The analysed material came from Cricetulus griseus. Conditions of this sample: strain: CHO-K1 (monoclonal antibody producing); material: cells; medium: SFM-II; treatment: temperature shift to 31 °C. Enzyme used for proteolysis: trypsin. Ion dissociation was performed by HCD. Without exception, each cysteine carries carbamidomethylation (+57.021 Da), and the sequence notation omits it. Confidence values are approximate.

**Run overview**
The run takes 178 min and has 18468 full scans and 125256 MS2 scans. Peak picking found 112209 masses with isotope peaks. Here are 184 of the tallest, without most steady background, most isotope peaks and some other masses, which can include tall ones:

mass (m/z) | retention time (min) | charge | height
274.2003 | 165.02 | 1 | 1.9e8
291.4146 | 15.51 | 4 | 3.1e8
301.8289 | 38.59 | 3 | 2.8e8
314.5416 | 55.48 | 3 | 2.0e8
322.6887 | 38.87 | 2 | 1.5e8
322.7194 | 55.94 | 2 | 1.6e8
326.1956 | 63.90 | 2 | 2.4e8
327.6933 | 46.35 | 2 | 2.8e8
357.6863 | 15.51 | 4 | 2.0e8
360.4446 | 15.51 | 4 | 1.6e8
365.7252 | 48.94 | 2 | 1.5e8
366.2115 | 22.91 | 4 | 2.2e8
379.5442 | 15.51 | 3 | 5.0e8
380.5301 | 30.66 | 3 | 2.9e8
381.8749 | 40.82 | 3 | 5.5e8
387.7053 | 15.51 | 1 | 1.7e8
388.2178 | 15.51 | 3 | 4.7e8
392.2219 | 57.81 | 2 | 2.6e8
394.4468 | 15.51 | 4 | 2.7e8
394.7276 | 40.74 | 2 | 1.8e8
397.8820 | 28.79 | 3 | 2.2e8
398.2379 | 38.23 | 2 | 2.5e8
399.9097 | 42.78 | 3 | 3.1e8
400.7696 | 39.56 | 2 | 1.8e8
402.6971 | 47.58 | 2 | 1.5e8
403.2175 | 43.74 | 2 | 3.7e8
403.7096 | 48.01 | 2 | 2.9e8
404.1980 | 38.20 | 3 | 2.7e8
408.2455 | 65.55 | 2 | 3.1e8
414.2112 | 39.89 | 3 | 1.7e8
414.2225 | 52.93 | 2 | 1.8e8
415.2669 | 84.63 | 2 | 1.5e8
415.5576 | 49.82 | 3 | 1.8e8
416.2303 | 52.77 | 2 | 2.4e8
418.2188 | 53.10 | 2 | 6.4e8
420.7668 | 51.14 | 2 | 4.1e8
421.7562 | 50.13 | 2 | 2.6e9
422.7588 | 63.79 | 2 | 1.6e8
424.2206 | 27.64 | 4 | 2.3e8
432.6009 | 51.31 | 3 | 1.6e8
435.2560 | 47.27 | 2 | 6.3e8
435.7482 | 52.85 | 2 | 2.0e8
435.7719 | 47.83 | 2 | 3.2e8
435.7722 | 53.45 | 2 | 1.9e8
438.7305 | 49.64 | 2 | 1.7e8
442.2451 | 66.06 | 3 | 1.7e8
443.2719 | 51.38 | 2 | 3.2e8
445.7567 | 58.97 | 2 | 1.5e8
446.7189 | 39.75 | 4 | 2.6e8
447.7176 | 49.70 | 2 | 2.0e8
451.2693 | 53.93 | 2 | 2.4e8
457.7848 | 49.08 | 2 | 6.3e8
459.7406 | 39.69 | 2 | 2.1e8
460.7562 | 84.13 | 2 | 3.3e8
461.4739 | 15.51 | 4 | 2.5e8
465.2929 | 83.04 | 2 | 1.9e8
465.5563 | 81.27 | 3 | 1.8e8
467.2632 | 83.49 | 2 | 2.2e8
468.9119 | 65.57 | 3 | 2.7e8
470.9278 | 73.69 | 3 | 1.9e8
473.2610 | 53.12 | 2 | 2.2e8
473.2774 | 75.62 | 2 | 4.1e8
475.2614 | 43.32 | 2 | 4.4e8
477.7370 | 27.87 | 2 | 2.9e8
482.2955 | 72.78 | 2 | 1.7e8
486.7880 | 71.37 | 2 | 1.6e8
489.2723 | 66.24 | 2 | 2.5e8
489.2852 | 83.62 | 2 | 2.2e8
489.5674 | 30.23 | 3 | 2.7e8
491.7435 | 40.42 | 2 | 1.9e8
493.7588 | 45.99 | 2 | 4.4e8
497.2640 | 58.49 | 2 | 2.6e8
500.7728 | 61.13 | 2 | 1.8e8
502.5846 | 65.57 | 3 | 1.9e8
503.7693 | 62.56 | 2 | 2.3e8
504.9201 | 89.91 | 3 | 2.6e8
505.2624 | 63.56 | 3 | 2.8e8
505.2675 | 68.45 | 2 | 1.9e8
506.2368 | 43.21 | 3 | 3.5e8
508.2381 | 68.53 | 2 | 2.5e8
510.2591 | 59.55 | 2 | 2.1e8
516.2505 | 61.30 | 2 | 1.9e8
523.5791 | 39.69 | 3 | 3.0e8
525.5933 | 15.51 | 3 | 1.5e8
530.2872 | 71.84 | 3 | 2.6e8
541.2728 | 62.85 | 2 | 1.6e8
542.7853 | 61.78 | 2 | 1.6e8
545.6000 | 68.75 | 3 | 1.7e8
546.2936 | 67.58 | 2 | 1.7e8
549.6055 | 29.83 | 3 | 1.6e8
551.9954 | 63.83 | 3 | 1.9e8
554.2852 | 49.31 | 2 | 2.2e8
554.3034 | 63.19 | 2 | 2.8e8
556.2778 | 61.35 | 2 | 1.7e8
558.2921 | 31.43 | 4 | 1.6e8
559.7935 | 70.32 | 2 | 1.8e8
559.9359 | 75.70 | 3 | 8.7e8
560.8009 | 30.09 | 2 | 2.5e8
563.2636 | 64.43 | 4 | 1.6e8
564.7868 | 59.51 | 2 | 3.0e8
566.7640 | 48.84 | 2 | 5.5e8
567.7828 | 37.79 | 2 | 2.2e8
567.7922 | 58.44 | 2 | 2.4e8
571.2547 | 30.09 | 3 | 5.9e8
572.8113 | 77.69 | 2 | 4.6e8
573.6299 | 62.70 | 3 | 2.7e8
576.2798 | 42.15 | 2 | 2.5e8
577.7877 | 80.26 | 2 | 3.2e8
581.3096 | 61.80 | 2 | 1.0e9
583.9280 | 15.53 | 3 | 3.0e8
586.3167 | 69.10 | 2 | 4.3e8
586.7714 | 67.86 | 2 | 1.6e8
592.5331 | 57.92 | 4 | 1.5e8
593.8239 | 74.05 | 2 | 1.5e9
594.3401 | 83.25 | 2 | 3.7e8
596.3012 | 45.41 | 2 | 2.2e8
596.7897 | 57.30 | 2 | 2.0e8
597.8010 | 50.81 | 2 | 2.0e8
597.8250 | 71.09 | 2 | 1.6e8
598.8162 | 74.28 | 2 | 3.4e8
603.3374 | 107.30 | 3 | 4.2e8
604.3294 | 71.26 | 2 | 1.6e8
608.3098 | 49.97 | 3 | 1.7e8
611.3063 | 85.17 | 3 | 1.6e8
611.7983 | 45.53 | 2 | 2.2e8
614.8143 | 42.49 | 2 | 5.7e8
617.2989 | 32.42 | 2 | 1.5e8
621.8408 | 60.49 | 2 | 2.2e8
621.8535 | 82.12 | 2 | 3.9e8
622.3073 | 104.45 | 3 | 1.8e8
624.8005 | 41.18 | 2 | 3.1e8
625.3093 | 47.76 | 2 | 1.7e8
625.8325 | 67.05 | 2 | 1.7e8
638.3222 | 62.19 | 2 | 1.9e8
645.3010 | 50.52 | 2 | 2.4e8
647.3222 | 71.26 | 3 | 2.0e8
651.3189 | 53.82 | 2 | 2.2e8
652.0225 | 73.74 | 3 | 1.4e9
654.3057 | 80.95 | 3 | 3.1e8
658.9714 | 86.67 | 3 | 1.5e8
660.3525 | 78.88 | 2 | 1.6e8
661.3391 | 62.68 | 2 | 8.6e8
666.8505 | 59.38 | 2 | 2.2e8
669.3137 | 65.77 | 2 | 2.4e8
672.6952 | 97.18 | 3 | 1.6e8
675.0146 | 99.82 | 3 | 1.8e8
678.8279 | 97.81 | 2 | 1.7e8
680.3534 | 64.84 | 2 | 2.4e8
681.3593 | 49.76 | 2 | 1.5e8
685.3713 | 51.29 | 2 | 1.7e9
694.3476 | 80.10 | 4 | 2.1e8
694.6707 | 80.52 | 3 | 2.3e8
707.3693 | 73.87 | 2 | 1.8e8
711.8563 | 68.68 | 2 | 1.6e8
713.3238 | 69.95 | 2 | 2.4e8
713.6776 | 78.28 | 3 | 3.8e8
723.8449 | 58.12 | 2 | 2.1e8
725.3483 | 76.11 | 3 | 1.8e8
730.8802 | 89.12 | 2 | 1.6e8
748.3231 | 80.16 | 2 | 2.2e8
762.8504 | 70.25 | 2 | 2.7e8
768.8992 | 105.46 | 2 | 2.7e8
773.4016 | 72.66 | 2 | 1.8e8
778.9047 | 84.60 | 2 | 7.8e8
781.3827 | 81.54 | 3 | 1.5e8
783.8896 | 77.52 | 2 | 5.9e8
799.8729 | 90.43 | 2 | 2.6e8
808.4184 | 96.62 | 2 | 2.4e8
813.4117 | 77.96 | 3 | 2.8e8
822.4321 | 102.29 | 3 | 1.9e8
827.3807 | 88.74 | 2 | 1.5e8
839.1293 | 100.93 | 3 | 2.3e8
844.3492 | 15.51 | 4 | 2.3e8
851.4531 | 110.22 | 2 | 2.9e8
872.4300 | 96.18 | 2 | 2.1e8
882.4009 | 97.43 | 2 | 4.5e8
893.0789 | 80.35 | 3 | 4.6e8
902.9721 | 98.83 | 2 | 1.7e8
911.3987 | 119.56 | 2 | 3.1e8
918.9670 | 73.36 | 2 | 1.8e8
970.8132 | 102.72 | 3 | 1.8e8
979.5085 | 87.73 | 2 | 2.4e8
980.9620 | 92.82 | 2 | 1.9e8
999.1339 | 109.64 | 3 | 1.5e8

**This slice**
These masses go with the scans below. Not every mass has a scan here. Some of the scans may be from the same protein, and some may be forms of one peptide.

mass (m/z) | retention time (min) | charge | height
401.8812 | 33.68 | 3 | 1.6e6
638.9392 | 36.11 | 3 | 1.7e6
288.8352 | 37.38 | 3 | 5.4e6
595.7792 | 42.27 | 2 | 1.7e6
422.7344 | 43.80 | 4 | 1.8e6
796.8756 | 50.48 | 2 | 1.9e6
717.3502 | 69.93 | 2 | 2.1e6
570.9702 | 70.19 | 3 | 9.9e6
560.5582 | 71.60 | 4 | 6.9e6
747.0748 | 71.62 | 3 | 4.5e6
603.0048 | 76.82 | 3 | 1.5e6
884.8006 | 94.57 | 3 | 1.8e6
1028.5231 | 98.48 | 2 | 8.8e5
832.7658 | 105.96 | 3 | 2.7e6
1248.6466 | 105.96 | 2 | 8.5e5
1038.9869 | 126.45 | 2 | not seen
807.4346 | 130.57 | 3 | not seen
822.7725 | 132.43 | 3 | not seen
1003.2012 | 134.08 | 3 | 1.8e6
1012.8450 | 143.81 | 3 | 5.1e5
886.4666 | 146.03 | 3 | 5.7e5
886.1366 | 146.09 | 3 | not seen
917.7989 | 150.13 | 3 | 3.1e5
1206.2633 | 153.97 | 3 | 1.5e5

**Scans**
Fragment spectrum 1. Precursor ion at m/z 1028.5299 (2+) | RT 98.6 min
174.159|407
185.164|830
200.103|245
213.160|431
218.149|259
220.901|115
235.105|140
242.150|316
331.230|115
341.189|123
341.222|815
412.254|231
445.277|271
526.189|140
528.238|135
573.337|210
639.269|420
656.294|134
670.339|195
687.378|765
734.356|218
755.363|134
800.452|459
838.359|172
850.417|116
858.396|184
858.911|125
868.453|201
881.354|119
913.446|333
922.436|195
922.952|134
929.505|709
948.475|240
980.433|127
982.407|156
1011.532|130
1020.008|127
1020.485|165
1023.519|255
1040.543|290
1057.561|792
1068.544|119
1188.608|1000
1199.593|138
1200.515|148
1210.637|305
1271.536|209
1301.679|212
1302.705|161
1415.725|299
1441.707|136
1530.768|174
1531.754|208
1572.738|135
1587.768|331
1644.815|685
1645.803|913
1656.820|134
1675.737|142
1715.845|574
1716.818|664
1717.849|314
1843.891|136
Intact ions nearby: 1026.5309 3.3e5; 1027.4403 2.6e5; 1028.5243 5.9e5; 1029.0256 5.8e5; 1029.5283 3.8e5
Top hit: VIQAGGDNLMQEINQNLAK
Confidence: very high
Competing matches: none close
Source protein: Monofunctional C1-tetrahydrofolate synthase, mitochondrial (Mthfd1l, G3GU10)
Assignments: 218.149 -> y2, 331.230 -> y3, 445.277 -> y4, 573.337 -> y5, 687.378 -> y6, 800.452 -> y7, 929.505 -> y8, 1057.561 -> y9, 1188.608 -> y10, 1301.679 -> y11, 1415.725 -> y12, 1530.768 -> y13, 1587.768 -> y14, 1644.815 -> y15, 1715.845 -> y16, 1843.891 -> y17, 922.436 -> y17^2+, 213.160 -> b2, 341.222 -> b3, 412.254 -> b4, 755.363 -> b8, 868.453 -> b9, 670.339 -> y6-NH3, 1040.543 -> y9-NH3, 913.446 -> y17-H2O^2+, 185.164 -> a2, 1020.008 -> p-NH3^2+, 200.103 -> internal-QA, 242.150 -> internal-IQ

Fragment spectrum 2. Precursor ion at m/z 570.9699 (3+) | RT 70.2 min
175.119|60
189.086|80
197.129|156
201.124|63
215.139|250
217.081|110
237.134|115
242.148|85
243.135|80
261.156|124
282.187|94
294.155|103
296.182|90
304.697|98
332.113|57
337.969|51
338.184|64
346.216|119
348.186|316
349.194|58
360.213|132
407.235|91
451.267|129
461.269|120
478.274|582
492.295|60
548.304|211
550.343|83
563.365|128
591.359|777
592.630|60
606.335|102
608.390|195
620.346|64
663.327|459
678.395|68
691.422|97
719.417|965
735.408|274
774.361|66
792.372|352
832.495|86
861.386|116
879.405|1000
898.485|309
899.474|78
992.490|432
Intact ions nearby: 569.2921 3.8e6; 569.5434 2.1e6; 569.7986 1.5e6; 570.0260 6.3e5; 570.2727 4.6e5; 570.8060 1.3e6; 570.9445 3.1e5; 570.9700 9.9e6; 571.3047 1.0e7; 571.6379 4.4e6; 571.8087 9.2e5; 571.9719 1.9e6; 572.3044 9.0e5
Top hit: VHGLALQISEDSLSNK
Confidence: very high
Competing matches: none close
Source protein: Monofunctional C1-tetrahydrofolate synthase, mitochondrial (Mthfd1l, G3GU10)
Assignments: 261.156 -> y2, 348.186 -> y3, 461.269 -> y4, 548.304 -> y5, 663.327 -> y6, 792.372 -> y7, 879.405 -> y8, 992.490 -> y9, 237.134 -> b2, 294.155 -> b3, 407.235 -> b4, 478.274 -> b5, 591.359 -> b6, 296.182 -> b6^2+, 719.417 -> b7, 360.213 -> b7^2+, 832.495 -> b8, 774.361 -> y7-H2O, 861.386 -> y8-H2O, 451.267 -> b9-H2O^2+, 563.365 -> a6, 691.422 -> a7, 189.086 -> internal-SE-CO, 201.124 -> internal-IS, 217.081 -> internal-SE, 242.148 -> internal-LQ

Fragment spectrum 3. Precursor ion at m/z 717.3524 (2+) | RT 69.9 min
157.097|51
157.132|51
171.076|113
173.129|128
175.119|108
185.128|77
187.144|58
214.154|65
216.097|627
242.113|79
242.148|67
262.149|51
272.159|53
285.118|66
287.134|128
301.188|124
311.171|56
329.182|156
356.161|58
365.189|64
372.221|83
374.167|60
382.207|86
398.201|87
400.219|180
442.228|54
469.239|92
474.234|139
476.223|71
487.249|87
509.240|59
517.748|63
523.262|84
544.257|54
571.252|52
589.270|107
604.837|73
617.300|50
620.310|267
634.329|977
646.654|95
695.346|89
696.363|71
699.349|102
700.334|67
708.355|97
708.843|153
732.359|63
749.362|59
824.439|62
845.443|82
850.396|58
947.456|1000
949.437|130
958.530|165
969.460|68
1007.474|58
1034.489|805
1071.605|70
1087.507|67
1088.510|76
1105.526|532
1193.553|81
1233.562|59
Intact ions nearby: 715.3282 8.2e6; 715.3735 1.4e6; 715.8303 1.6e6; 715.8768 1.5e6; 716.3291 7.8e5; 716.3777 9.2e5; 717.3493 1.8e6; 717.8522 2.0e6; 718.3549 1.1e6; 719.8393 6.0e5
Top hit: SGALASPTDPFQSR
Confidence: very high
Competing matches: none close
Source protein: E3 ubiquitin-protein ligase TRIM47 (Trim47, A0A8C2N5G8)
Assignments: 175.119 -> y1, 262.149 -> y2, 634.329 -> y5, 749.362 -> y6, 850.396 -> y7, 947.456 -> y8, 474.234 -> y8^2+, 1034.489 -> y9, 517.748 -> y9^2+, 1105.526 -> y10, 216.097 -> b3, 329.182 -> b4, 400.219 -> b5, 487.249 -> b6, 617.300 -> y5-NH3, 509.240 -> y9-NH3^2+, 1087.507 -> y10-H2O, 544.257 -> y10-H2O^2+, 311.171 -> b4-H2O, 382.207 -> b5-H2O, 469.239 -> b6-H2O, 301.188 -> a4, 372.221 -> a5, 708.355 -> p-H2O^2+, 708.843 -> p-NH3^2+, 157.132 -> internal-AL-CO, 185.128 -> internal-AL, 242.148 -> internal-GAL, 272.159 -> internal-LAS, 1088.510 -> y10-H2O isotope

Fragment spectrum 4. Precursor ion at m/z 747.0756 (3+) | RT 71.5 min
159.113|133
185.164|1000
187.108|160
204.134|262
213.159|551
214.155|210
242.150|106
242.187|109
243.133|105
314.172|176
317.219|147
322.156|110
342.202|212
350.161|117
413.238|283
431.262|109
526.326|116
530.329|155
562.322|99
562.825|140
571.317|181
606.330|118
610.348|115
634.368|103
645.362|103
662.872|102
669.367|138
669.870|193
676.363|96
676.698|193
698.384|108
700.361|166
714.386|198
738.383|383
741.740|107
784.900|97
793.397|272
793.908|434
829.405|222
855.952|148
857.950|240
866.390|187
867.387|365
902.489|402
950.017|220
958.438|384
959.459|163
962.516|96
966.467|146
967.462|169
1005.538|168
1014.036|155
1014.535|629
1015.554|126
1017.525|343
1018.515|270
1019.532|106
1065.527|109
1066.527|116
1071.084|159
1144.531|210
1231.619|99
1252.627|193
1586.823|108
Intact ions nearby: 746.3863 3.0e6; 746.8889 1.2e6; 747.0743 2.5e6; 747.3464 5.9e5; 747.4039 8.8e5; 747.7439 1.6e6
Top hit: VLEALKPEKDVDGVTDVNLGK
Confidence: very high
Competing matches: none close
Source protein: Monofunctional C1-tetrahydrofolate synthase, mitochondrial (Mthfd1l, G3GU10)
Assignments: 204.134 -> y2, 317.219 -> y3, 159.113 -> y3^2+, 431.262 -> y4, 530.329 -> y5, 645.362 -> y6, 902.489 -> y9, 1017.525 -> y10, 1231.619 -> y12, 793.397 -> y15^2+, 1014.036 -> y19^2+, 676.363 -> y19^3+, 213.159 -> b2, 342.202 -> b3, 413.238 -> b4, 526.326 -> b5, 562.322 -> b10^2+, 669.367 -> b12^2+, 187.108 -> y2-NH3, 314.172 -> y6-H2O^2+, 784.900 -> y15-NH3^2+, 1005.538 -> y19-NH3^2+, 185.164 -> a2, 242.187 -> internal-LK, 243.133 -> internal-LE, 669.870 -> b12^2+ isotope, 676.698 -> y19^3+ isotope

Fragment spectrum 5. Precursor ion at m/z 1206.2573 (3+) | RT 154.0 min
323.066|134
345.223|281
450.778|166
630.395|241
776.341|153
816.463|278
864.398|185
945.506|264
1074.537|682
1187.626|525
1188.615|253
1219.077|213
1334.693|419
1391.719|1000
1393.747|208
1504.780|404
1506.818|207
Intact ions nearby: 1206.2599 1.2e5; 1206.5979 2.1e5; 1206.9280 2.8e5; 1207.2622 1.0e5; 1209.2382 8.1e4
Top hit: VSQMFAEATSTLQNFQTEVLGFIEEGEATLLGR
Confidence: high
Competing matches: none close
Source protein: E3 ubiquitin-protein ligase TRIM47 (Trim47, A0A8C2N5G8)
Assignments: 345.223 -> y3, 630.395 -> y6, 816.463 -> y8, 945.506 -> y9, 1074.537 -> y10, 1187.626 -> y11, 1334.693 -> y12, 1391.719 -> y13, 1504.780 -> y14, 864.398 -> b8, 776.341 -> b7-NH3

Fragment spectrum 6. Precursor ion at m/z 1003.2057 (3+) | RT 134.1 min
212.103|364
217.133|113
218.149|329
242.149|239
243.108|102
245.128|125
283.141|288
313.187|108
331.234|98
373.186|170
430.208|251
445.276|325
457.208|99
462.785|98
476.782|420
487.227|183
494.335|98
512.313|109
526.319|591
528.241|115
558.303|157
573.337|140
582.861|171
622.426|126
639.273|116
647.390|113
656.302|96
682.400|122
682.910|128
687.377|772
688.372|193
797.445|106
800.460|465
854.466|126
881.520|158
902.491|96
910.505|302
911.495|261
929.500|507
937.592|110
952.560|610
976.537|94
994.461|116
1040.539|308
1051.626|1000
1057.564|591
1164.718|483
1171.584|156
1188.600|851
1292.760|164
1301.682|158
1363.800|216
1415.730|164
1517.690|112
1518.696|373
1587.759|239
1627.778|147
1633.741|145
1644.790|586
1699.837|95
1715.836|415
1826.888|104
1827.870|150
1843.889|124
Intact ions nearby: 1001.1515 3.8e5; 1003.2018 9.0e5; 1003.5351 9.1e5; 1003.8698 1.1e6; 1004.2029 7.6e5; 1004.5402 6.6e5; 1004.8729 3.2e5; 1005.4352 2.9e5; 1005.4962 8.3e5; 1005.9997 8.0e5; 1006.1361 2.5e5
Against scan 1, the neutral mass is about 951.55 Da heavier. The peaks in common include scan 1's y9, y10, y11, y12, y14, y15, y16 and y17. Moved by the same mass: that scan's b2 to 1164.718 (b11 here), b3 to 1292.760 (b12 here), b4 to 1363.800 (b13 here).
Top hit: NPAFKPILAVIQAGGDNLMQEINQNLAK
Confidence: very high
Competing matches: none close
Source protein: Monofunctional C1-tetrahydrofolate synthase, mitochondrial (Mthfd1l, G3GU10)
Assignments: 218.149 -> y2, 331.234 -> y3, 445.276 -> y4, 573.337 -> y5, 687.377 -> y6, 800.460 -> y7, 929.500 -> y8, 1057.564 -> y9, 1188.600 -> y10, 1301.682 -> y11, 1415.730 -> y12, 1587.759 -> y14, 1644.790 -> y15, 1715.836 -> y16, 1843.889 -> y17, 212.103 -> b2, 283.141 -> b3, 430.208 -> b4, 558.303 -> b5, 881.520 -> b8, 952.560 -> b9, 476.782 -> b9^2+, 1051.626 -> b10, 526.319 -> b10^2+, 1164.718 -> b11, 582.861 -> b11^2+, 1292.760 -> b12, 1363.800 -> b13, 682.400 -> b13^2+, 910.505 -> b18^2+, 911.495 -> y8-H2O, 1040.539 -> y9-NH3, 1171.584 -> y10-NH3, 1627.778 -> y15-NH3, 1826.888 -> y17-NH3, 242.149 -> internal-IQ, 243.108 -> internal-NQ, 313.187 -> internal-IQA, 494.335 -> internal-PILAV

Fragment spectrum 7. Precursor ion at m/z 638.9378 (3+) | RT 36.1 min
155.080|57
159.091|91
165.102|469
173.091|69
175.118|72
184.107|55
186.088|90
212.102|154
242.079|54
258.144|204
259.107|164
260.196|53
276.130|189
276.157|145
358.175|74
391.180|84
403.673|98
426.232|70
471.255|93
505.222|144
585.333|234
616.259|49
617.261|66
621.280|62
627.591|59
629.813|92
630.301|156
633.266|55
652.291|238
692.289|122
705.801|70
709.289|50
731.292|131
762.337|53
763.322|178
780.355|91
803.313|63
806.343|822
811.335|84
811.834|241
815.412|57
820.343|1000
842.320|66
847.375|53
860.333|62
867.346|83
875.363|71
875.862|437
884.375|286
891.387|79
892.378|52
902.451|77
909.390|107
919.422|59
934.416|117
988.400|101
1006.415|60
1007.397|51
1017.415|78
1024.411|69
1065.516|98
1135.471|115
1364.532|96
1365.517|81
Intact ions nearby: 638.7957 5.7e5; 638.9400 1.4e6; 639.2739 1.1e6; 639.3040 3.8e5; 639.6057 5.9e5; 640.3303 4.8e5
Top hit: FQNDRTEDEQFNDEK
Confidence: very high
Competing matches: none close
Source protein: Calcium-binding protein 39 (Cab39, A0A8C2MYG4)
Assignments: 276.157 -> y2, 391.180 -> y3, 505.222 -> y4, 652.291 -> y5, 780.355 -> y6, 909.390 -> y7, 1024.411 -> y8, 763.322 -> y12^2+, 884.375 -> y14^2+, 276.130 -> b2, 891.387 -> b7, 1006.415 -> b8, 1135.471 -> b9, 705.801 -> b11^2+, 820.343 -> b13^2+, 258.144 -> y2-H2O, 762.337 -> y6-H2O, 892.378 -> y7-NH3, 1007.397 -> y8-NH3, 875.363 -> y14-H2O^2+, 259.107 -> b2-NH3, 988.400 -> b8-H2O, 811.335 -> b13-H2O^2+, 811.834 -> b13-NH3^2+, 875.862 -> b14-H2O^2+, 633.266 -> p-NH3^3+

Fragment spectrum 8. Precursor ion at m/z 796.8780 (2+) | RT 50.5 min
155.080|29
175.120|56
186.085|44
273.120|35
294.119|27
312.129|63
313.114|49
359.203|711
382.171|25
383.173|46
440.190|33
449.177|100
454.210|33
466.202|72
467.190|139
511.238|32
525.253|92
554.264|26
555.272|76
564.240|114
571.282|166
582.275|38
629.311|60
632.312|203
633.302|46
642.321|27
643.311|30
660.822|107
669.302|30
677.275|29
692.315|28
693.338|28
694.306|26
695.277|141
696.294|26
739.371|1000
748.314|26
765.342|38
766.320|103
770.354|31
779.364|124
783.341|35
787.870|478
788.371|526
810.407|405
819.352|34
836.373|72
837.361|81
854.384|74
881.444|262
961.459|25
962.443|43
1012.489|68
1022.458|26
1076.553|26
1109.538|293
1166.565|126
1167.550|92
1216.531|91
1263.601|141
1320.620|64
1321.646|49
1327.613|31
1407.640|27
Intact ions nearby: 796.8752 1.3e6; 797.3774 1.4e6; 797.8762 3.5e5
Top hit: QGSGPGPMAAPAPDPSR
Confidence: very high
Competing matches: none close
Source protein: E3 ubiquitin-protein ligase TRIM47 (Trim47, A0A8C2N5G8)
Assignments: 175.120 -> y1, 359.203 -> y3, 571.282 -> y5, 642.321 -> y6, 739.371 -> y7, 810.407 -> y8, 881.444 -> y9, 1012.489 -> y10, 1109.538 -> y11, 555.272 -> y11^2+, 1166.565 -> y12, 1263.601 -> y13, 632.312 -> y13^2+, 1320.620 -> y14, 660.822 -> y14^2+, 186.085 -> b2, 273.120 -> b3, 783.341 -> b9, 854.384 -> b10, 1022.458 -> b12, 554.264 -> y5-NH3, 312.129 -> b4-H2O, 313.114 -> b4-NH3, 466.202 -> b6-H2O, 467.190 -> b6-NH3, 564.240 -> b7-NH3, 694.306 -> b8-H2O, 695.277 -> b8-NH3, 765.342 -> b9-H2O, 766.320 -> b9-NH3, 836.373 -> b10-H2O, 837.361 -> b10-NH3, 1216.531 -> b14-H2O, 787.870 -> p-H2O^2+, 788.371 -> p-NH3^2+, 155.080 -> internal-GP, 383.173 -> internal-PGPM, 454.210 -> internal-PGPMA

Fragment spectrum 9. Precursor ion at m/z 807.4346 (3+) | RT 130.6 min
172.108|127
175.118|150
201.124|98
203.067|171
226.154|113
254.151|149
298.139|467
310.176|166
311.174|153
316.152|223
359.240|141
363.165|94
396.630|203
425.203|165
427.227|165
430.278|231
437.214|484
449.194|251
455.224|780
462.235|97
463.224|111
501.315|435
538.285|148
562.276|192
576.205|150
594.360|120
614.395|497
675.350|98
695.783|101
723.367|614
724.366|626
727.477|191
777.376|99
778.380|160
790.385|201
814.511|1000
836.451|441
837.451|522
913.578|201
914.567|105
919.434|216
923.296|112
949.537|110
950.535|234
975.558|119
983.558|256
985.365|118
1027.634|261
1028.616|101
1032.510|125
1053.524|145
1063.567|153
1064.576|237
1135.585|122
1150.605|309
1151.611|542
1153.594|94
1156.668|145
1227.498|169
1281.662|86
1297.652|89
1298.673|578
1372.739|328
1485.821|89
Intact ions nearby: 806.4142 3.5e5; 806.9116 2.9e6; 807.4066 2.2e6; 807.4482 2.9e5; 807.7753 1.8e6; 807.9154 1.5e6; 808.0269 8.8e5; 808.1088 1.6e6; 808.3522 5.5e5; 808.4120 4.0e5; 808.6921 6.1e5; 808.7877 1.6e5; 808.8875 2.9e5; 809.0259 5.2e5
Top hit: GGSPGVPVNGLISEENVSLLAAALR
Confidence: high
Competing matches: none close
Source protein: Monofunctional C1-tetrahydrofolate synthase, mitochondrial (Mthfd1l, G3GU10)
Assignments: 175.118 -> y1, 359.240 -> y3, 430.278 -> y4, 501.315 -> y5, 614.395 -> y6, 727.477 -> y7, 814.511 -> y8, 913.578 -> y9, 1027.634 -> y10, 1156.668 -> y11, 1372.739 -> y13, 1485.821 -> y14, 983.558 -> y19^2+, 455.224 -> b6, 437.214 -> b6-H2O, 427.227 -> a6, 254.151 -> internal-PGV, 594.360 -> internal-PVNGLI
Another precursor seems to contribute: DSIFSNLIGQLDYK (2+, m/z 806.91): 203.067 -> b2, 310.176 -> y2, 316.152 -> b3, 425.203 -> y3, 538.285 -> y4, 723.367 -> y6, 777.376 -> b7, 836.451 -> y7, 949.537 -> y8, 1150.605 -> y10

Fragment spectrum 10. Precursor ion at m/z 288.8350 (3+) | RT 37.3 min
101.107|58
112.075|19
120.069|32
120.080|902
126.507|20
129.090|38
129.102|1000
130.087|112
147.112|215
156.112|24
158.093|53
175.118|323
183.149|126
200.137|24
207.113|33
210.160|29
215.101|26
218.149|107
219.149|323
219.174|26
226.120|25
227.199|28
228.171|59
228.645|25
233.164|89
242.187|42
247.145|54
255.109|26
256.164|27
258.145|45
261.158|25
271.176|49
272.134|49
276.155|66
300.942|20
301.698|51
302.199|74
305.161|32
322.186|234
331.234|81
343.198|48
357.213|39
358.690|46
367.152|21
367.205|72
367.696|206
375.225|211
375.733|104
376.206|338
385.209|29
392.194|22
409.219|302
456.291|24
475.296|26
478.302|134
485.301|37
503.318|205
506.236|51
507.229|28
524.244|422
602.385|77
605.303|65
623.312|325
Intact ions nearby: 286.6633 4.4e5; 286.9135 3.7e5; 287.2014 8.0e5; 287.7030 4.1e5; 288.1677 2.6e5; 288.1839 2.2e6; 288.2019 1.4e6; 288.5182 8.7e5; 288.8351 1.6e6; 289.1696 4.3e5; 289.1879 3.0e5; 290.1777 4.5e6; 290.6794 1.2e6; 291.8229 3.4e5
Top hit: LKVDSFR
Confidence: very high
Competing matches: none close
Source protein: Proteasome activator complex subunit 3 (Psme3, G3HLZ2)
Assignments: 175.118 -> y1, 322.186 -> y2, 409.219 -> y3, 524.244 -> y4, 623.312 -> y5, 376.206 -> y6^2+, 242.187 -> b2, 228.645 -> b4^2+, 158.093 -> y1-NH3, 305.161 -> y2-NH3, 392.194 -> y3-NH3, 506.236 -> y4-H2O, 605.303 -> y5-H2O, 367.205 -> y6-H2O^2+, 367.696 -> y6-NH3^2+, 215.101 -> internal-VD, 228.171 -> internal-KV, 343.198 -> internal-KVD, 101.107 -> imm K, 120.080 -> imm F

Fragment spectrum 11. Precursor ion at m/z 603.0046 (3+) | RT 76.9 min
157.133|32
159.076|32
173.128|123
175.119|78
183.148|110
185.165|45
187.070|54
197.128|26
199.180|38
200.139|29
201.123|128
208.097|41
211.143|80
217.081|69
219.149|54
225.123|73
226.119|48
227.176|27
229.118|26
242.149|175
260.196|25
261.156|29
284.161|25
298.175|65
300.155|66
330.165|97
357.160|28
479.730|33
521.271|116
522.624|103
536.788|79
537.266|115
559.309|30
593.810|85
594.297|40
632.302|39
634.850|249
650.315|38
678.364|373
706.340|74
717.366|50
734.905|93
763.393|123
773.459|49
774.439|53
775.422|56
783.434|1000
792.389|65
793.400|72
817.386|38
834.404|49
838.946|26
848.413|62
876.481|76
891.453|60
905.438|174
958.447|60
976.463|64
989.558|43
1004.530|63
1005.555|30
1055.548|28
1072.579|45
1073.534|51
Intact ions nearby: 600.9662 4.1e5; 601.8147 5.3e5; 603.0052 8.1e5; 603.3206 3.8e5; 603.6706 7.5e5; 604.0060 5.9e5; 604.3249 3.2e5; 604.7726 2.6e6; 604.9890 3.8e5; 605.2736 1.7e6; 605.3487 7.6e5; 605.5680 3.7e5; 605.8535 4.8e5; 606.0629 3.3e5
Top hit: LQPLSPVPSDIEISRR
Confidence: high
Competing matches: none close
Source protein: Monofunctional C1-tetrahydrofolate synthase, mitochondrial (Mthfd1l, G3GU10)
Assignments: 175.119 -> y1, 773.459 -> y6, 1072.579 -> y9, 536.788 -> y9^2+, 634.850 -> y11^2+, 678.364 -> y12^2+, 734.905 -> y13^2+, 783.434 -> y14^2+, 522.624 -> y14^3+, 242.149 -> b2, 1055.548 -> y9-NH3, 838.946 -> y15-NH3^2+, 225.123 -> b2-NH3, 173.128 -> internal-LS-CO, 183.148 -> internal-PL-CO, 197.128 -> internal-PV, 201.123 -> internal-LS, 211.143 -> internal-PL, 226.119 -> internal-QP, 229.118 -> internal-DI, 284.161 -> internal-SPV, 298.175 -> internal-PLS
Another precursor seems to contribute: TDLLLEPYNK (2+, m/z 603.32): 217.081 -> b2, 261.156 -> y2, 330.165 -> b3, 521.271 -> y4, 650.315 -> y5, 763.393 -> y6, 876.481 -> y7, 989.558 -> y8

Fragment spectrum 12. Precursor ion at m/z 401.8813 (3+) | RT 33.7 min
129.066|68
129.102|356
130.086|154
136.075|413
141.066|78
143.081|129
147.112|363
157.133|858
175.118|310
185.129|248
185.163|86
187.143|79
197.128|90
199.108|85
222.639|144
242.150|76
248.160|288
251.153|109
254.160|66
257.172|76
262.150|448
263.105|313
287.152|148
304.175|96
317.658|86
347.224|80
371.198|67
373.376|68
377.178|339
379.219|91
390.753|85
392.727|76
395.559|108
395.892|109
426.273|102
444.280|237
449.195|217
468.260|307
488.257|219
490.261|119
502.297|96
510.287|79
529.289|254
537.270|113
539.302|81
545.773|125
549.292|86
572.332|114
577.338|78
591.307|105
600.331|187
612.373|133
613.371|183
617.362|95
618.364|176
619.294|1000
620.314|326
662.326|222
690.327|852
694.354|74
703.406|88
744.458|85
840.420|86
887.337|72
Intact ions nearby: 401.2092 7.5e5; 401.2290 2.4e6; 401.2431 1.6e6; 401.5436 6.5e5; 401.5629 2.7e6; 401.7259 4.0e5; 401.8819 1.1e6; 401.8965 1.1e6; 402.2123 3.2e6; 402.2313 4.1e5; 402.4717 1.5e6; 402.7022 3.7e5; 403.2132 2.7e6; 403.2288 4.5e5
Top hit: LLHSENYVTK
Confidence: high
Competing matches: none close
Source protein: Calcium-binding protein 39 (Cab39, A0A8C2MYG4)
Assignments: 147.112 -> y1, 248.160 -> y2, 347.224 -> y3, 510.287 -> y4, 840.420 -> y7, 545.773 -> y9^2+, 694.354 -> b6, 129.102 -> y1-H2O, 130.086 -> y1-NH3, 537.270 -> y9-NH3^2+, 136.075 -> imm Y

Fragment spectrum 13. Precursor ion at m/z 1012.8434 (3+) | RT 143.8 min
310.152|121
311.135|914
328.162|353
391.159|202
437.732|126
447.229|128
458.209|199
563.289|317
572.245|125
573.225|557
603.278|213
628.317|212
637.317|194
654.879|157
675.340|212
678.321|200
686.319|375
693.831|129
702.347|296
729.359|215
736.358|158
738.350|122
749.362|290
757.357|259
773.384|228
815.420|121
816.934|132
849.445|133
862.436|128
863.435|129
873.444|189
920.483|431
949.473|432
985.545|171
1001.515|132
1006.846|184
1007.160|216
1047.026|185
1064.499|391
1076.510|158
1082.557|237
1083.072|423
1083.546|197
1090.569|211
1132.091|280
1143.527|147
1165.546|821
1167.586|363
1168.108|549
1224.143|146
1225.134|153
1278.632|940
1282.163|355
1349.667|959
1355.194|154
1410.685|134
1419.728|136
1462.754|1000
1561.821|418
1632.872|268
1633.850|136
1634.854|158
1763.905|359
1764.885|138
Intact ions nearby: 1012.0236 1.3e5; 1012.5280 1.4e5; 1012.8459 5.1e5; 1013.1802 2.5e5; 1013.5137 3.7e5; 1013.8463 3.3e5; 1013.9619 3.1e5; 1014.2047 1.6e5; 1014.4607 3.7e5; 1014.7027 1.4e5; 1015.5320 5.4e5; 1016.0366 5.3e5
Top hit: QAQFDIAVASEIMAVLALTDSLADMKER
Confidence: very high
Competing matches: none close
Source protein: Monofunctional C1-tetrahydrofolate synthase, mitochondrial (Mthfd1l, G3GU10)
Assignments: 563.289 -> y4, 678.321 -> y5, 749.362 -> y6, 862.436 -> y7, 949.473 -> y8, 1064.499 -> y9, 1165.546 -> y10, 1278.632 -> y11, 1349.667 -> y12, 675.340 -> y12^2+, 1462.754 -> y13, 1561.821 -> y14, 1632.872 -> y15, 816.934 -> y15^2+, 1763.905 -> y16, 1047.026 -> y19^2+, 1082.557 -> y20^2+, 1132.091 -> y21^2+, 1224.143 -> y23^2+, 1355.194 -> y25^2+, 328.162 -> b3, 873.444 -> b8, 310.152 -> b3-H2O, 311.135 -> b3-NH3, 572.245 -> b5-H2O, 573.225 -> b5-NH3, 686.319 -> b6-NH3, 757.357 -> b7-NH3, 1143.527 -> b11-NH3, 1006.846 -> p-H2O^3+, 1007.160 -> p-NH3^3+, 391.159 -> internal-QFD, 863.435 -> y7 isotope

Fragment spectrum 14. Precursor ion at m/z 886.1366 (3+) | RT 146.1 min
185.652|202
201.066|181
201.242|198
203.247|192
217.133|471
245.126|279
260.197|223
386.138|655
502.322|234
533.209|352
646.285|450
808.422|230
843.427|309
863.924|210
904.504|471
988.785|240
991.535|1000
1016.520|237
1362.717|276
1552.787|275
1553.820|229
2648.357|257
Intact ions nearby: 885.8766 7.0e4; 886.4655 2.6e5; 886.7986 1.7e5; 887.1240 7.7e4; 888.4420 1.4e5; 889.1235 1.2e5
Top hit: [+42.0106]-MDPFLVLLHSVSGNLSSSDLLELK
Confidence: high
Competing matches: none close
Source protein: FAS-associated death domain protein (Fadd, G3HQ71)
Assignments: 260.197 -> y2, 502.322 -> y4, 904.504 -> y8, 991.535 -> y9, 1362.717 -> y13, 843.427 -> y16^2+, 386.138 -> b3, 533.209 -> b4, 646.285 -> b5, 1552.787 -> b14

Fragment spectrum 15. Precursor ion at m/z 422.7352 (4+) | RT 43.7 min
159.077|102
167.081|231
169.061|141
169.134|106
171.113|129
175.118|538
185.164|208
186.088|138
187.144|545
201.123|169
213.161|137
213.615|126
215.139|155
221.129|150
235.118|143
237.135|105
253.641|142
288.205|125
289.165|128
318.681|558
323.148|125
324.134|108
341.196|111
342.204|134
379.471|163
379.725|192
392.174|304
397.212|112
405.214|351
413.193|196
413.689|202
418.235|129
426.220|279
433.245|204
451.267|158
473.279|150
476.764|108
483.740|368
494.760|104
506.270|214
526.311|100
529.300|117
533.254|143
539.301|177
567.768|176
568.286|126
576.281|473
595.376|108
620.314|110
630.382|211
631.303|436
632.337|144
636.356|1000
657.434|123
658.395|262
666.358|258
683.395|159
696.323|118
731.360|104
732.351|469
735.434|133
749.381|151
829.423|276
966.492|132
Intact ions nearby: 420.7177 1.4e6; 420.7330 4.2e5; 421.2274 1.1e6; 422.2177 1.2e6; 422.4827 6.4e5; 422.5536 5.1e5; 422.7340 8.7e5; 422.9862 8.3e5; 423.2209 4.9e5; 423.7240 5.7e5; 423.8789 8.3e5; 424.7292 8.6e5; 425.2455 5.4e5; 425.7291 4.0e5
Top hit: DGPPHHVLVVPLHNR isolated at M+1
Confidence: high
Competing matches: none close
Source protein: Pre-rRNA-processing protein TSR1 homolog (Tsr1, A0A9J7GF57)
Assignments: 175.118 -> y1, 289.165 -> y2, 426.220 -> y3, 213.615 -> y3^2+, 539.301 -> y4, 636.356 -> y5, 318.681 -> y5^2+, 735.434 -> y6, 473.279 -> y12^3+, 379.471 -> y13^4+, 418.235 -> p-NH3^4+, 683.395 -> internal-PHHVLV, 379.725 -> y13^4+ isotope

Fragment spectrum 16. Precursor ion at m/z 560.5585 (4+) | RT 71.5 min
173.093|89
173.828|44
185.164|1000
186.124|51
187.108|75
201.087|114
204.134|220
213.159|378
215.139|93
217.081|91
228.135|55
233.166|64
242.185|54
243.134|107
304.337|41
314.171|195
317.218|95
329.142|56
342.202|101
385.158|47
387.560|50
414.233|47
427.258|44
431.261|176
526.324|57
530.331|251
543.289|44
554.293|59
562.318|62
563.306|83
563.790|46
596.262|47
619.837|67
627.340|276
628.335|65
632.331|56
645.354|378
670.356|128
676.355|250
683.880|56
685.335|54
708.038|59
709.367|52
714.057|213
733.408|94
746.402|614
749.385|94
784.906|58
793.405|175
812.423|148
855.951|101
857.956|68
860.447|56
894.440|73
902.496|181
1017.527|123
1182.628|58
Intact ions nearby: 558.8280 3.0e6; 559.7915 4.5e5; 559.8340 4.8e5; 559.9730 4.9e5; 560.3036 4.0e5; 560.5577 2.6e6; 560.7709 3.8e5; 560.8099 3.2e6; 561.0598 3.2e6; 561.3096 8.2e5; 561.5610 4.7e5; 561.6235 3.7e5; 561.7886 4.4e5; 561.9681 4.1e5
Same neutral mass as scan 4, at another charge and at about the same time. Recurring here: scan 4's y3, y4, y5, y6, y9, y10, y15^2+ and y19^3+.
Top hit: VLEALKPEKDVDGVTDVNLGK
Confidence: very high
Competing matches: none close
Source protein: Monofunctional C1-tetrahydrofolate synthase, mitochondrial (Mthfd1l, G3GU10)
Assignments: 204.134 -> y2, 317.218 -> y3, 431.261 -> y4, 530.331 -> y5, 645.354 -> y6, 746.402 -> y7, 902.496 -> y9, 1017.527 -> y10, 793.405 -> y15^2+, 676.355 -> y19^3+, 714.057 -> y20^3+, 213.159 -> b2, 342.202 -> b3, 526.324 -> b5, 562.318 -> b10^2+, 186.124 -> y2-H2O, 187.108 -> y2-NH3, 414.233 -> y4-NH3, 627.340 -> y6-H2O, 628.335 -> y6-NH3, 314.171 -> y6-H2O^2+, 784.906 -> y15-NH3^2+, 185.164 -> a2, 173.093 -> internal-EA-CO, 201.087 -> internal-EA, 215.139 -> internal-LE-CO, 217.081 -> internal-TD, 228.135 -> internal-NL, 242.185 -> internal-LK, 243.134 -> internal-LE

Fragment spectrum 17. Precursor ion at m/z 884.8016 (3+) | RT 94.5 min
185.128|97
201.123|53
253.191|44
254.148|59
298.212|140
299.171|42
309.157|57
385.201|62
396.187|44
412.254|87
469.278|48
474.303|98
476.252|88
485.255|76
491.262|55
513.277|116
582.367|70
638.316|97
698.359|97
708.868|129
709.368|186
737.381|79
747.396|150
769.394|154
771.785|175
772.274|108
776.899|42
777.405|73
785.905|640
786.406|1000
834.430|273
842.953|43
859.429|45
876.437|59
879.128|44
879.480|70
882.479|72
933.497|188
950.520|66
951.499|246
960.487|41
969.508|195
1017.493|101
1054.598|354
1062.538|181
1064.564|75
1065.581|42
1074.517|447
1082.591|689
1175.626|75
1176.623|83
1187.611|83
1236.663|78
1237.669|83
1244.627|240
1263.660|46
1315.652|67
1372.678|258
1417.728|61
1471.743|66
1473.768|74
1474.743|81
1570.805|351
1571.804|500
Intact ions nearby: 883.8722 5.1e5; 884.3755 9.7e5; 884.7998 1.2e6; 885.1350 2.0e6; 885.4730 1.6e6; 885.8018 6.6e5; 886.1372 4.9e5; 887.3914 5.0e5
Top hit: RLQDGQALSIPGPGSLEVSGTDSIVR
Confidence: very high
Competing matches: none close
Source protein: Monofunctional C1-tetrahydrofolate synthase, mitochondrial (Mthfd1l, G3GU10)
Assignments: 474.303 -> y4, 747.396 -> y7, 834.430 -> y8, 933.497 -> y9, 1062.538 -> y10, 1175.626 -> y11, 708.868 -> y14^2+, 737.381 -> y15^2+, 1570.805 -> y16, 785.905 -> y16^2+, 513.277 -> b4, 698.359 -> b6, 769.394 -> b7, 385.201 -> b7^2+, 882.479 -> b8, 969.508 -> b9, 485.255 -> b9^2+, 1082.591 -> b10, 1236.663 -> b12, 776.899 -> y16-H2O^2+, 951.499 -> b9-H2O, 476.252 -> b9-H2O^2+, 1054.598 -> a10, 879.128 -> p-NH3^3+, 185.128 -> internal-AL, 201.123 -> internal-LS, 309.157 -> internal-PGPG, 396.187 -> internal-PGPGS, 709.368 -> y14^2+ isotope, 777.405 -> y16-H2O^2+ isotope, 786.406 -> y16^2+ isotope, 1176.623 -> y11 isotope, 1237.669 -> b12 isotope, 1571.804 -> y16 isotope

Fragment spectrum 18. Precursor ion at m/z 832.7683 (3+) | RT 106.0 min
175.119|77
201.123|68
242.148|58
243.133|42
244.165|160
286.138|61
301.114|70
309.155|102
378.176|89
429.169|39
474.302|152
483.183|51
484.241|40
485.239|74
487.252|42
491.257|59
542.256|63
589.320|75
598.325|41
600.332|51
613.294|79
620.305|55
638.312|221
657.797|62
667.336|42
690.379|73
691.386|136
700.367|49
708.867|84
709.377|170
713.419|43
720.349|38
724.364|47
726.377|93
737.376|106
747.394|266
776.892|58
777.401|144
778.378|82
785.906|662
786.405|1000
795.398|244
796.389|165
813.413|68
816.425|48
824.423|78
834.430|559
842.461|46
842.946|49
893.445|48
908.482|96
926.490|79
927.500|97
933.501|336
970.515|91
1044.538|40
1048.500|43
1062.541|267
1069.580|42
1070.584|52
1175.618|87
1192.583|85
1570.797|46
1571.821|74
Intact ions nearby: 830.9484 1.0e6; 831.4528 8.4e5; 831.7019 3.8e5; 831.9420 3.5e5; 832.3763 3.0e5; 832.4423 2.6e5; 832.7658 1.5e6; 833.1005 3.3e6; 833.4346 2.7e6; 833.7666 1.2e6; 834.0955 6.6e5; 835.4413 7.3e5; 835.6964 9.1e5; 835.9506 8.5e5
Relative to scan 17, the neutral mass is about 156.10 Da lighter. Shared peaks include scan 17's y8, y9, y10, y11, y14^2+, y15^2+, y16 and y16^2+. Moved by the same mass: scan 17's b6 to 542.256 (b5 here), b7 to 613.294 (b6 here), b8 to 726.377 (b7 here), b9 to 813.413 (b8 here), b10 to 926.490 (b9 here).
Top hit: LQDGQALSIPGPGSLEVSGTDSIVR
Confidence: very high
Competing matches: none close
Source protein: Monofunctional C1-tetrahydrofolate synthase, mitochondrial (Mthfd1l, G3GU10)
Assignments: 175.119 -> y1, 474.302 -> y4, 589.320 -> y5, 690.379 -> y6, 747.394 -> y7, 834.430 -> y8, 933.501 -> y9, 1062.541 -> y10, 1175.618 -> y11, 708.867 -> y14^2+, 737.376 -> y15^2+, 1570.797 -> y16, 785.906 -> y16^2+, 842.461 -> y17^2+, 1070.584 -> y22^2+, 242.148 -> b2, 542.256 -> b5, 613.294 -> b6, 726.377 -> b7, 813.413 -> b8, 926.490 -> b9, 816.425 -> y8-H2O, 1044.538 -> y10-H2O, 700.367 -> y14-NH3^2+, 776.892 -> y16-H2O^2+, 777.401 -> y16-NH3^2+, 795.398 -> b8-H2O, 796.389 -> b8-NH3, 908.482 -> b9-H2O, 201.123 -> internal-LS, 243.133 -> internal-LE, 301.114 -> internal-QDG, 309.155 -> internal-PGPG, 429.169 -> internal-QDGQ, 484.241 -> internal-PGSLE, 786.405 -> y16^2+ isotope
Another precursor seems to contribute: IGDYVQQHGGVCLVEQLLQDPK (3+, m/z 832.75): 244.165 -> y2, 286.138 -> b3, 487.252 -> y4, 600.332 -> y5, 713.419 -> y6, 970.515 -> y8, 1069.580 -> y9

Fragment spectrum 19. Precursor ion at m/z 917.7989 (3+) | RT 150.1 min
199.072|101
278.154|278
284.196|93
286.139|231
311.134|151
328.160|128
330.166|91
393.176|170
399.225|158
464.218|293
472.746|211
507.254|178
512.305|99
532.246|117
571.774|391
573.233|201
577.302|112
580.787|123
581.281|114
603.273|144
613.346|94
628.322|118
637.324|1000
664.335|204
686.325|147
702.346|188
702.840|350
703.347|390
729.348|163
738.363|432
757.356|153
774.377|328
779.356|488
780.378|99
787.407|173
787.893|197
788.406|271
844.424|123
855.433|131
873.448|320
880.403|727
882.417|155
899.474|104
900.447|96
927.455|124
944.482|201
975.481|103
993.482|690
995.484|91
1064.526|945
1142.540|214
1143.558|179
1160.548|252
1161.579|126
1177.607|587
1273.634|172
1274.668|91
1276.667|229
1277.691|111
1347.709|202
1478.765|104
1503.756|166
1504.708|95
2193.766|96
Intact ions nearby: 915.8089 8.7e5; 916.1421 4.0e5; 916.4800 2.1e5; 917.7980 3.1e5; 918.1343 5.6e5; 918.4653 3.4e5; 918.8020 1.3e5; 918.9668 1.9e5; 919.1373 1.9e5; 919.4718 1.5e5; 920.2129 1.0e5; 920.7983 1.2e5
Relative to scan 13, the neutral mass is about 285.13 Da lighter. The peaks in common include scan 13's b3 and b8. Moved by the same mass: that scan's y4 to 278.154 (y2 here), y6 to 464.218 (y4 here), y7 to 577.302 (y5 here), y8 to 664.335 (y6 here), y9 to 779.356 (y7 here).
Top hit: QAQFDIAVASEIMAVLALTDSLADMK
Confidence: very high
Competing matches: none close
Source protein: Monofunctional C1-tetrahydrofolate synthase, mitochondrial (Mthfd1l, G3GU10)
Assignments: 278.154 -> y2, 393.176 -> y3, 464.218 -> y4, 577.302 -> y5, 664.335 -> y6, 779.356 -> y7, 880.403 -> y8, 993.482 -> y9, 1064.526 -> y10, 1177.607 -> y11, 1276.667 -> y12, 1347.709 -> y13, 1478.765 -> y14, 328.160 -> b3, 703.347 -> b6, 774.377 -> b7, 873.448 -> b8, 944.482 -> b9, 1160.548 -> b11, 1273.634 -> b12, 975.481 -> y9-H2O, 580.787 -> y11-NH3^2+, 787.407 -> y15-H2O^2+, 311.134 -> b3-NH3, 573.233 -> b5-NH3, 686.325 -> b6-NH3, 757.356 -> b7-NH3, 855.433 -> b8-H2O, 927.455 -> b9-NH3, 1142.540 -> b11-H2O, 284.196 -> internal-IAV, 330.166 -> internal-SEI, 399.225 -> internal-DIAV

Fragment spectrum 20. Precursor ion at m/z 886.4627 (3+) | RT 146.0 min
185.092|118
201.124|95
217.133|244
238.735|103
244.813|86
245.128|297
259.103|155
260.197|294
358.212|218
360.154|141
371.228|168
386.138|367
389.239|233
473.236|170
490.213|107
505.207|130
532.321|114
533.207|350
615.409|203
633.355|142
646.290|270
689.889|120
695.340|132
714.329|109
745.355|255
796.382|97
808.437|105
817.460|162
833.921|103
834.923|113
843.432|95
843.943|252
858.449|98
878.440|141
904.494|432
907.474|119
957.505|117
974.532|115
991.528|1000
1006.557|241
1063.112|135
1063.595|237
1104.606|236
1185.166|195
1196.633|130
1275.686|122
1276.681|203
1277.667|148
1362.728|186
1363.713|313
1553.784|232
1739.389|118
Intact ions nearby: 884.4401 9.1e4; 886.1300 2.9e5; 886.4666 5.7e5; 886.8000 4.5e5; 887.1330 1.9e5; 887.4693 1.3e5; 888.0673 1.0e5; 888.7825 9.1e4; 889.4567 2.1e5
Top hit: unknown

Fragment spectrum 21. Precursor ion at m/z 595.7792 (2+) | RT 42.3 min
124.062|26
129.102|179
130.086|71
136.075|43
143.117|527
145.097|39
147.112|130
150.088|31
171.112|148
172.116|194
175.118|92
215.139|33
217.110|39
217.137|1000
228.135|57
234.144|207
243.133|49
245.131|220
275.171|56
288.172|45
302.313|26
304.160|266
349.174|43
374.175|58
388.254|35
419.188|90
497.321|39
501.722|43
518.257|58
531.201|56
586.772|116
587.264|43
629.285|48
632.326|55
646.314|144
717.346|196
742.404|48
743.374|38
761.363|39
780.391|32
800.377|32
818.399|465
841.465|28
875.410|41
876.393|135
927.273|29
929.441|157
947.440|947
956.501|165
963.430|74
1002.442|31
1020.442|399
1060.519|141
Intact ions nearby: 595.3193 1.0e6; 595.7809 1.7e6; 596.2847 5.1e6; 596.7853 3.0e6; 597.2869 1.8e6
Top hit: GLGSDEDELQK
Confidence: very high
Competing matches: none close
Source protein: E3 ubiquitin-protein ligase TRIM47 (Trim47, A0A8C2N5G8)
Assignments: 147.112 -> y1, 275.171 -> y2, 388.254 -> y3, 632.326 -> y5, 761.363 -> y6, 876.393 -> y7, 963.430 -> y8, 1020.442 -> y9, 171.112 -> b2, 228.135 -> b3, 129.102 -> y1-H2O, 130.086 -> y1-NH3, 1002.442 -> y9-H2O, 501.722 -> y9-H2O^2+, 143.117 -> a2, 586.772 -> p-H2O^2+, 587.264 -> p-NH3^2+

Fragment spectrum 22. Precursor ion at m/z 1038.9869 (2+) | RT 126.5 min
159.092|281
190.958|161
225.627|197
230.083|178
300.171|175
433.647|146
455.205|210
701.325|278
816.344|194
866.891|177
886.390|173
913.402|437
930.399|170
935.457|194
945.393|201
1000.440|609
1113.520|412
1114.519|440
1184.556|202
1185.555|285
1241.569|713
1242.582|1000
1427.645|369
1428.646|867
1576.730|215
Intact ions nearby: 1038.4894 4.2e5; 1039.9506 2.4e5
Top hit: none found

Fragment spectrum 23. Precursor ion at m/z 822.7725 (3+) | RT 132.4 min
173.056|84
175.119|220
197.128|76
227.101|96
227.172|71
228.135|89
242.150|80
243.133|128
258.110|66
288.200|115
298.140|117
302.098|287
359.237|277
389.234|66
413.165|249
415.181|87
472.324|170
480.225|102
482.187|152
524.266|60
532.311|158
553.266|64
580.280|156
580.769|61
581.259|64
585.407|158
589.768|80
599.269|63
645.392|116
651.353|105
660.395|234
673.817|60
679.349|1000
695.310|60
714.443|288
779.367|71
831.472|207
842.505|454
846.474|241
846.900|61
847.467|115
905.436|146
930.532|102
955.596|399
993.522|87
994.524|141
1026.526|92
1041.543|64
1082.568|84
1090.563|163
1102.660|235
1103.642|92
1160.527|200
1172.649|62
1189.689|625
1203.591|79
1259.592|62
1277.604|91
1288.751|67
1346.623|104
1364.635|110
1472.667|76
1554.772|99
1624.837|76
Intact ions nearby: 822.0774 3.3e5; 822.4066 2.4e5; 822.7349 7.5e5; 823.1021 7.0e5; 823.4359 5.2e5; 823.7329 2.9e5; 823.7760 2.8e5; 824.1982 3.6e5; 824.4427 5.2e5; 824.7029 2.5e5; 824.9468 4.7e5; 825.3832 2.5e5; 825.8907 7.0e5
Top hit: HNLSQVPEADSVSFLQELLALR
Confidence: very high
Competing matches: none close
Source protein: E3 ubiquitin-protein ligase TRIM47 (Trim47, A0A8C2N5G8)
Assignments: 175.119 -> y1, 288.200 -> y2, 359.237 -> y3, 472.324 -> y4, 585.407 -> y5, 714.443 -> y6, 842.505 -> y7, 955.596 -> y8, 1102.660 -> y9, 1189.689 -> y10, 1288.751 -> y11, 580.280 -> b5, 679.349 -> b6, 905.436 -> b8, 589.768 -> b11^2+, 1277.604 -> b12, 1364.635 -> b13, 1172.649 -> y10-NH3, 480.225 -> b9-NH3^2+, 1160.527 -> b11-H2O, 580.769 -> b11-H2O^2+, 581.259 -> b11-NH3^2+, 1259.592 -> b12-H2O, 1346.623 -> b13-H2O, 673.817 -> b13-H2O^2+, 651.353 -> a6, 197.128 -> internal-VP, 227.101 -> internal-PE, 227.172 -> internal-LL, 228.135 -> internal-NL, 242.150 -> internal-LQ, 243.133 -> internal-EL, 298.140 -> internal-PEA, 413.165 -> internal-PEAD
Another precursor seems to contribute: AAEGGLSSPEFSELCVWLGSQIK (3+, m/z 822.40): 645.392 -> y6, 831.472 -> y7, 930.532 -> y8, 1090.563 -> y9

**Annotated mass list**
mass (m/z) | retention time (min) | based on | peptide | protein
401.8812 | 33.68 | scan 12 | LLHSENYVTK | Cab39
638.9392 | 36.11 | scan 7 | FQNDRTEDEQFNDEK | Cab39
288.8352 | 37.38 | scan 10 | LKVDSFR | Psme3
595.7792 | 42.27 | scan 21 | GLGSDEDELQK | Trim47
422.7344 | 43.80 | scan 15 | DGPPHHVLVVPLHNR isolated at M+1 | Tsr1
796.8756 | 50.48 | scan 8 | QGSGPGPMAAPAPDPSR | Trim47
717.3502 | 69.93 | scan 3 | SGALASPTDPFQSR | Trim47
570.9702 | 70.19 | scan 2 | VHGLALQISEDSLSNK | Mthfd1l
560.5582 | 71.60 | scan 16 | VLEALKPEKDVDGVTDVNLGK | Mthfd1l
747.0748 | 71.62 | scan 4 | VLEALKPEKDVDGVTDVNLGK | Mthfd1l
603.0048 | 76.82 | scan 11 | LQPLSPVPSDIEISRR | Mthfd1l
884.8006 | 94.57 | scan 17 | RLQDGQALSIPGPGSLEVSGTDSIVR | Mthfd1l
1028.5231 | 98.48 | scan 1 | VIQAGGDNLMQEINQNLAK | Mthfd1l
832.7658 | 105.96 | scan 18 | LQDGQALSIPGPGSLEVSGTDSIVR | Mthfd1l
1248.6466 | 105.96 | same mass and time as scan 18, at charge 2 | LQDGQALSIPGPGSLEVSGTDSIVR | Mthfd1l
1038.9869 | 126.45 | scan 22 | unlabelled | -
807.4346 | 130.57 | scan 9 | GGSPGVPVNGLISEENVSLLAAALR | Mthfd1l
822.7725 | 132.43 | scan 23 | HNLSQVPEADSVSFLQELLALR | Trim47
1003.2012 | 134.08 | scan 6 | NPAFKPILAVIQAGGDNLMQEINQNLAK | Mthfd1l
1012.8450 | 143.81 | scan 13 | QAQFDIAVASEIMAVLALTDSLADMKER | Mthfd1l
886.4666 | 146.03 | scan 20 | unlabelled | -
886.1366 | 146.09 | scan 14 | [+42.0106]-MDPFLVLLHSVSGNLSSSDLLELK | Fadd
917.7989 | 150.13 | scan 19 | QAQFDIAVASEIMAVLALTDSLADMK | Mthfd1l
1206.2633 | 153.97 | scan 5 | VSQMFAEATSTLQNFQTEVLGFIEEGEATLLGR | Trim47

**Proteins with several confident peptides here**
- Scans 1, 2, 4, 6, 9, 11, 13, 16, 17, 18 and 19: 10 peptides of Monofunctional C1-tetrahydrofolate synthase, mitochondrial (Mthfd1l, G3GU10). These scans cover residues 48-73, 90-117, 150-186, 299-323, 350-365 and 598-625 of its 975 residues.
- Scans 3, 5, 8, 21 and 23: 5 peptides of E3 ubiquitin-protein ligase TRIM47 (Trim47, A0A8C2N5G8). These scans cover residues 81-97, 270-302, 322-343, 389-399 and 586-599 of its 641 residues.
- Scans 7 and 12: 2 peptides of Calcium-binding protein 39 (Cab39, A0A8C2MYG4). These scans cover residues 217-226 and 309-323 of its 341 residues.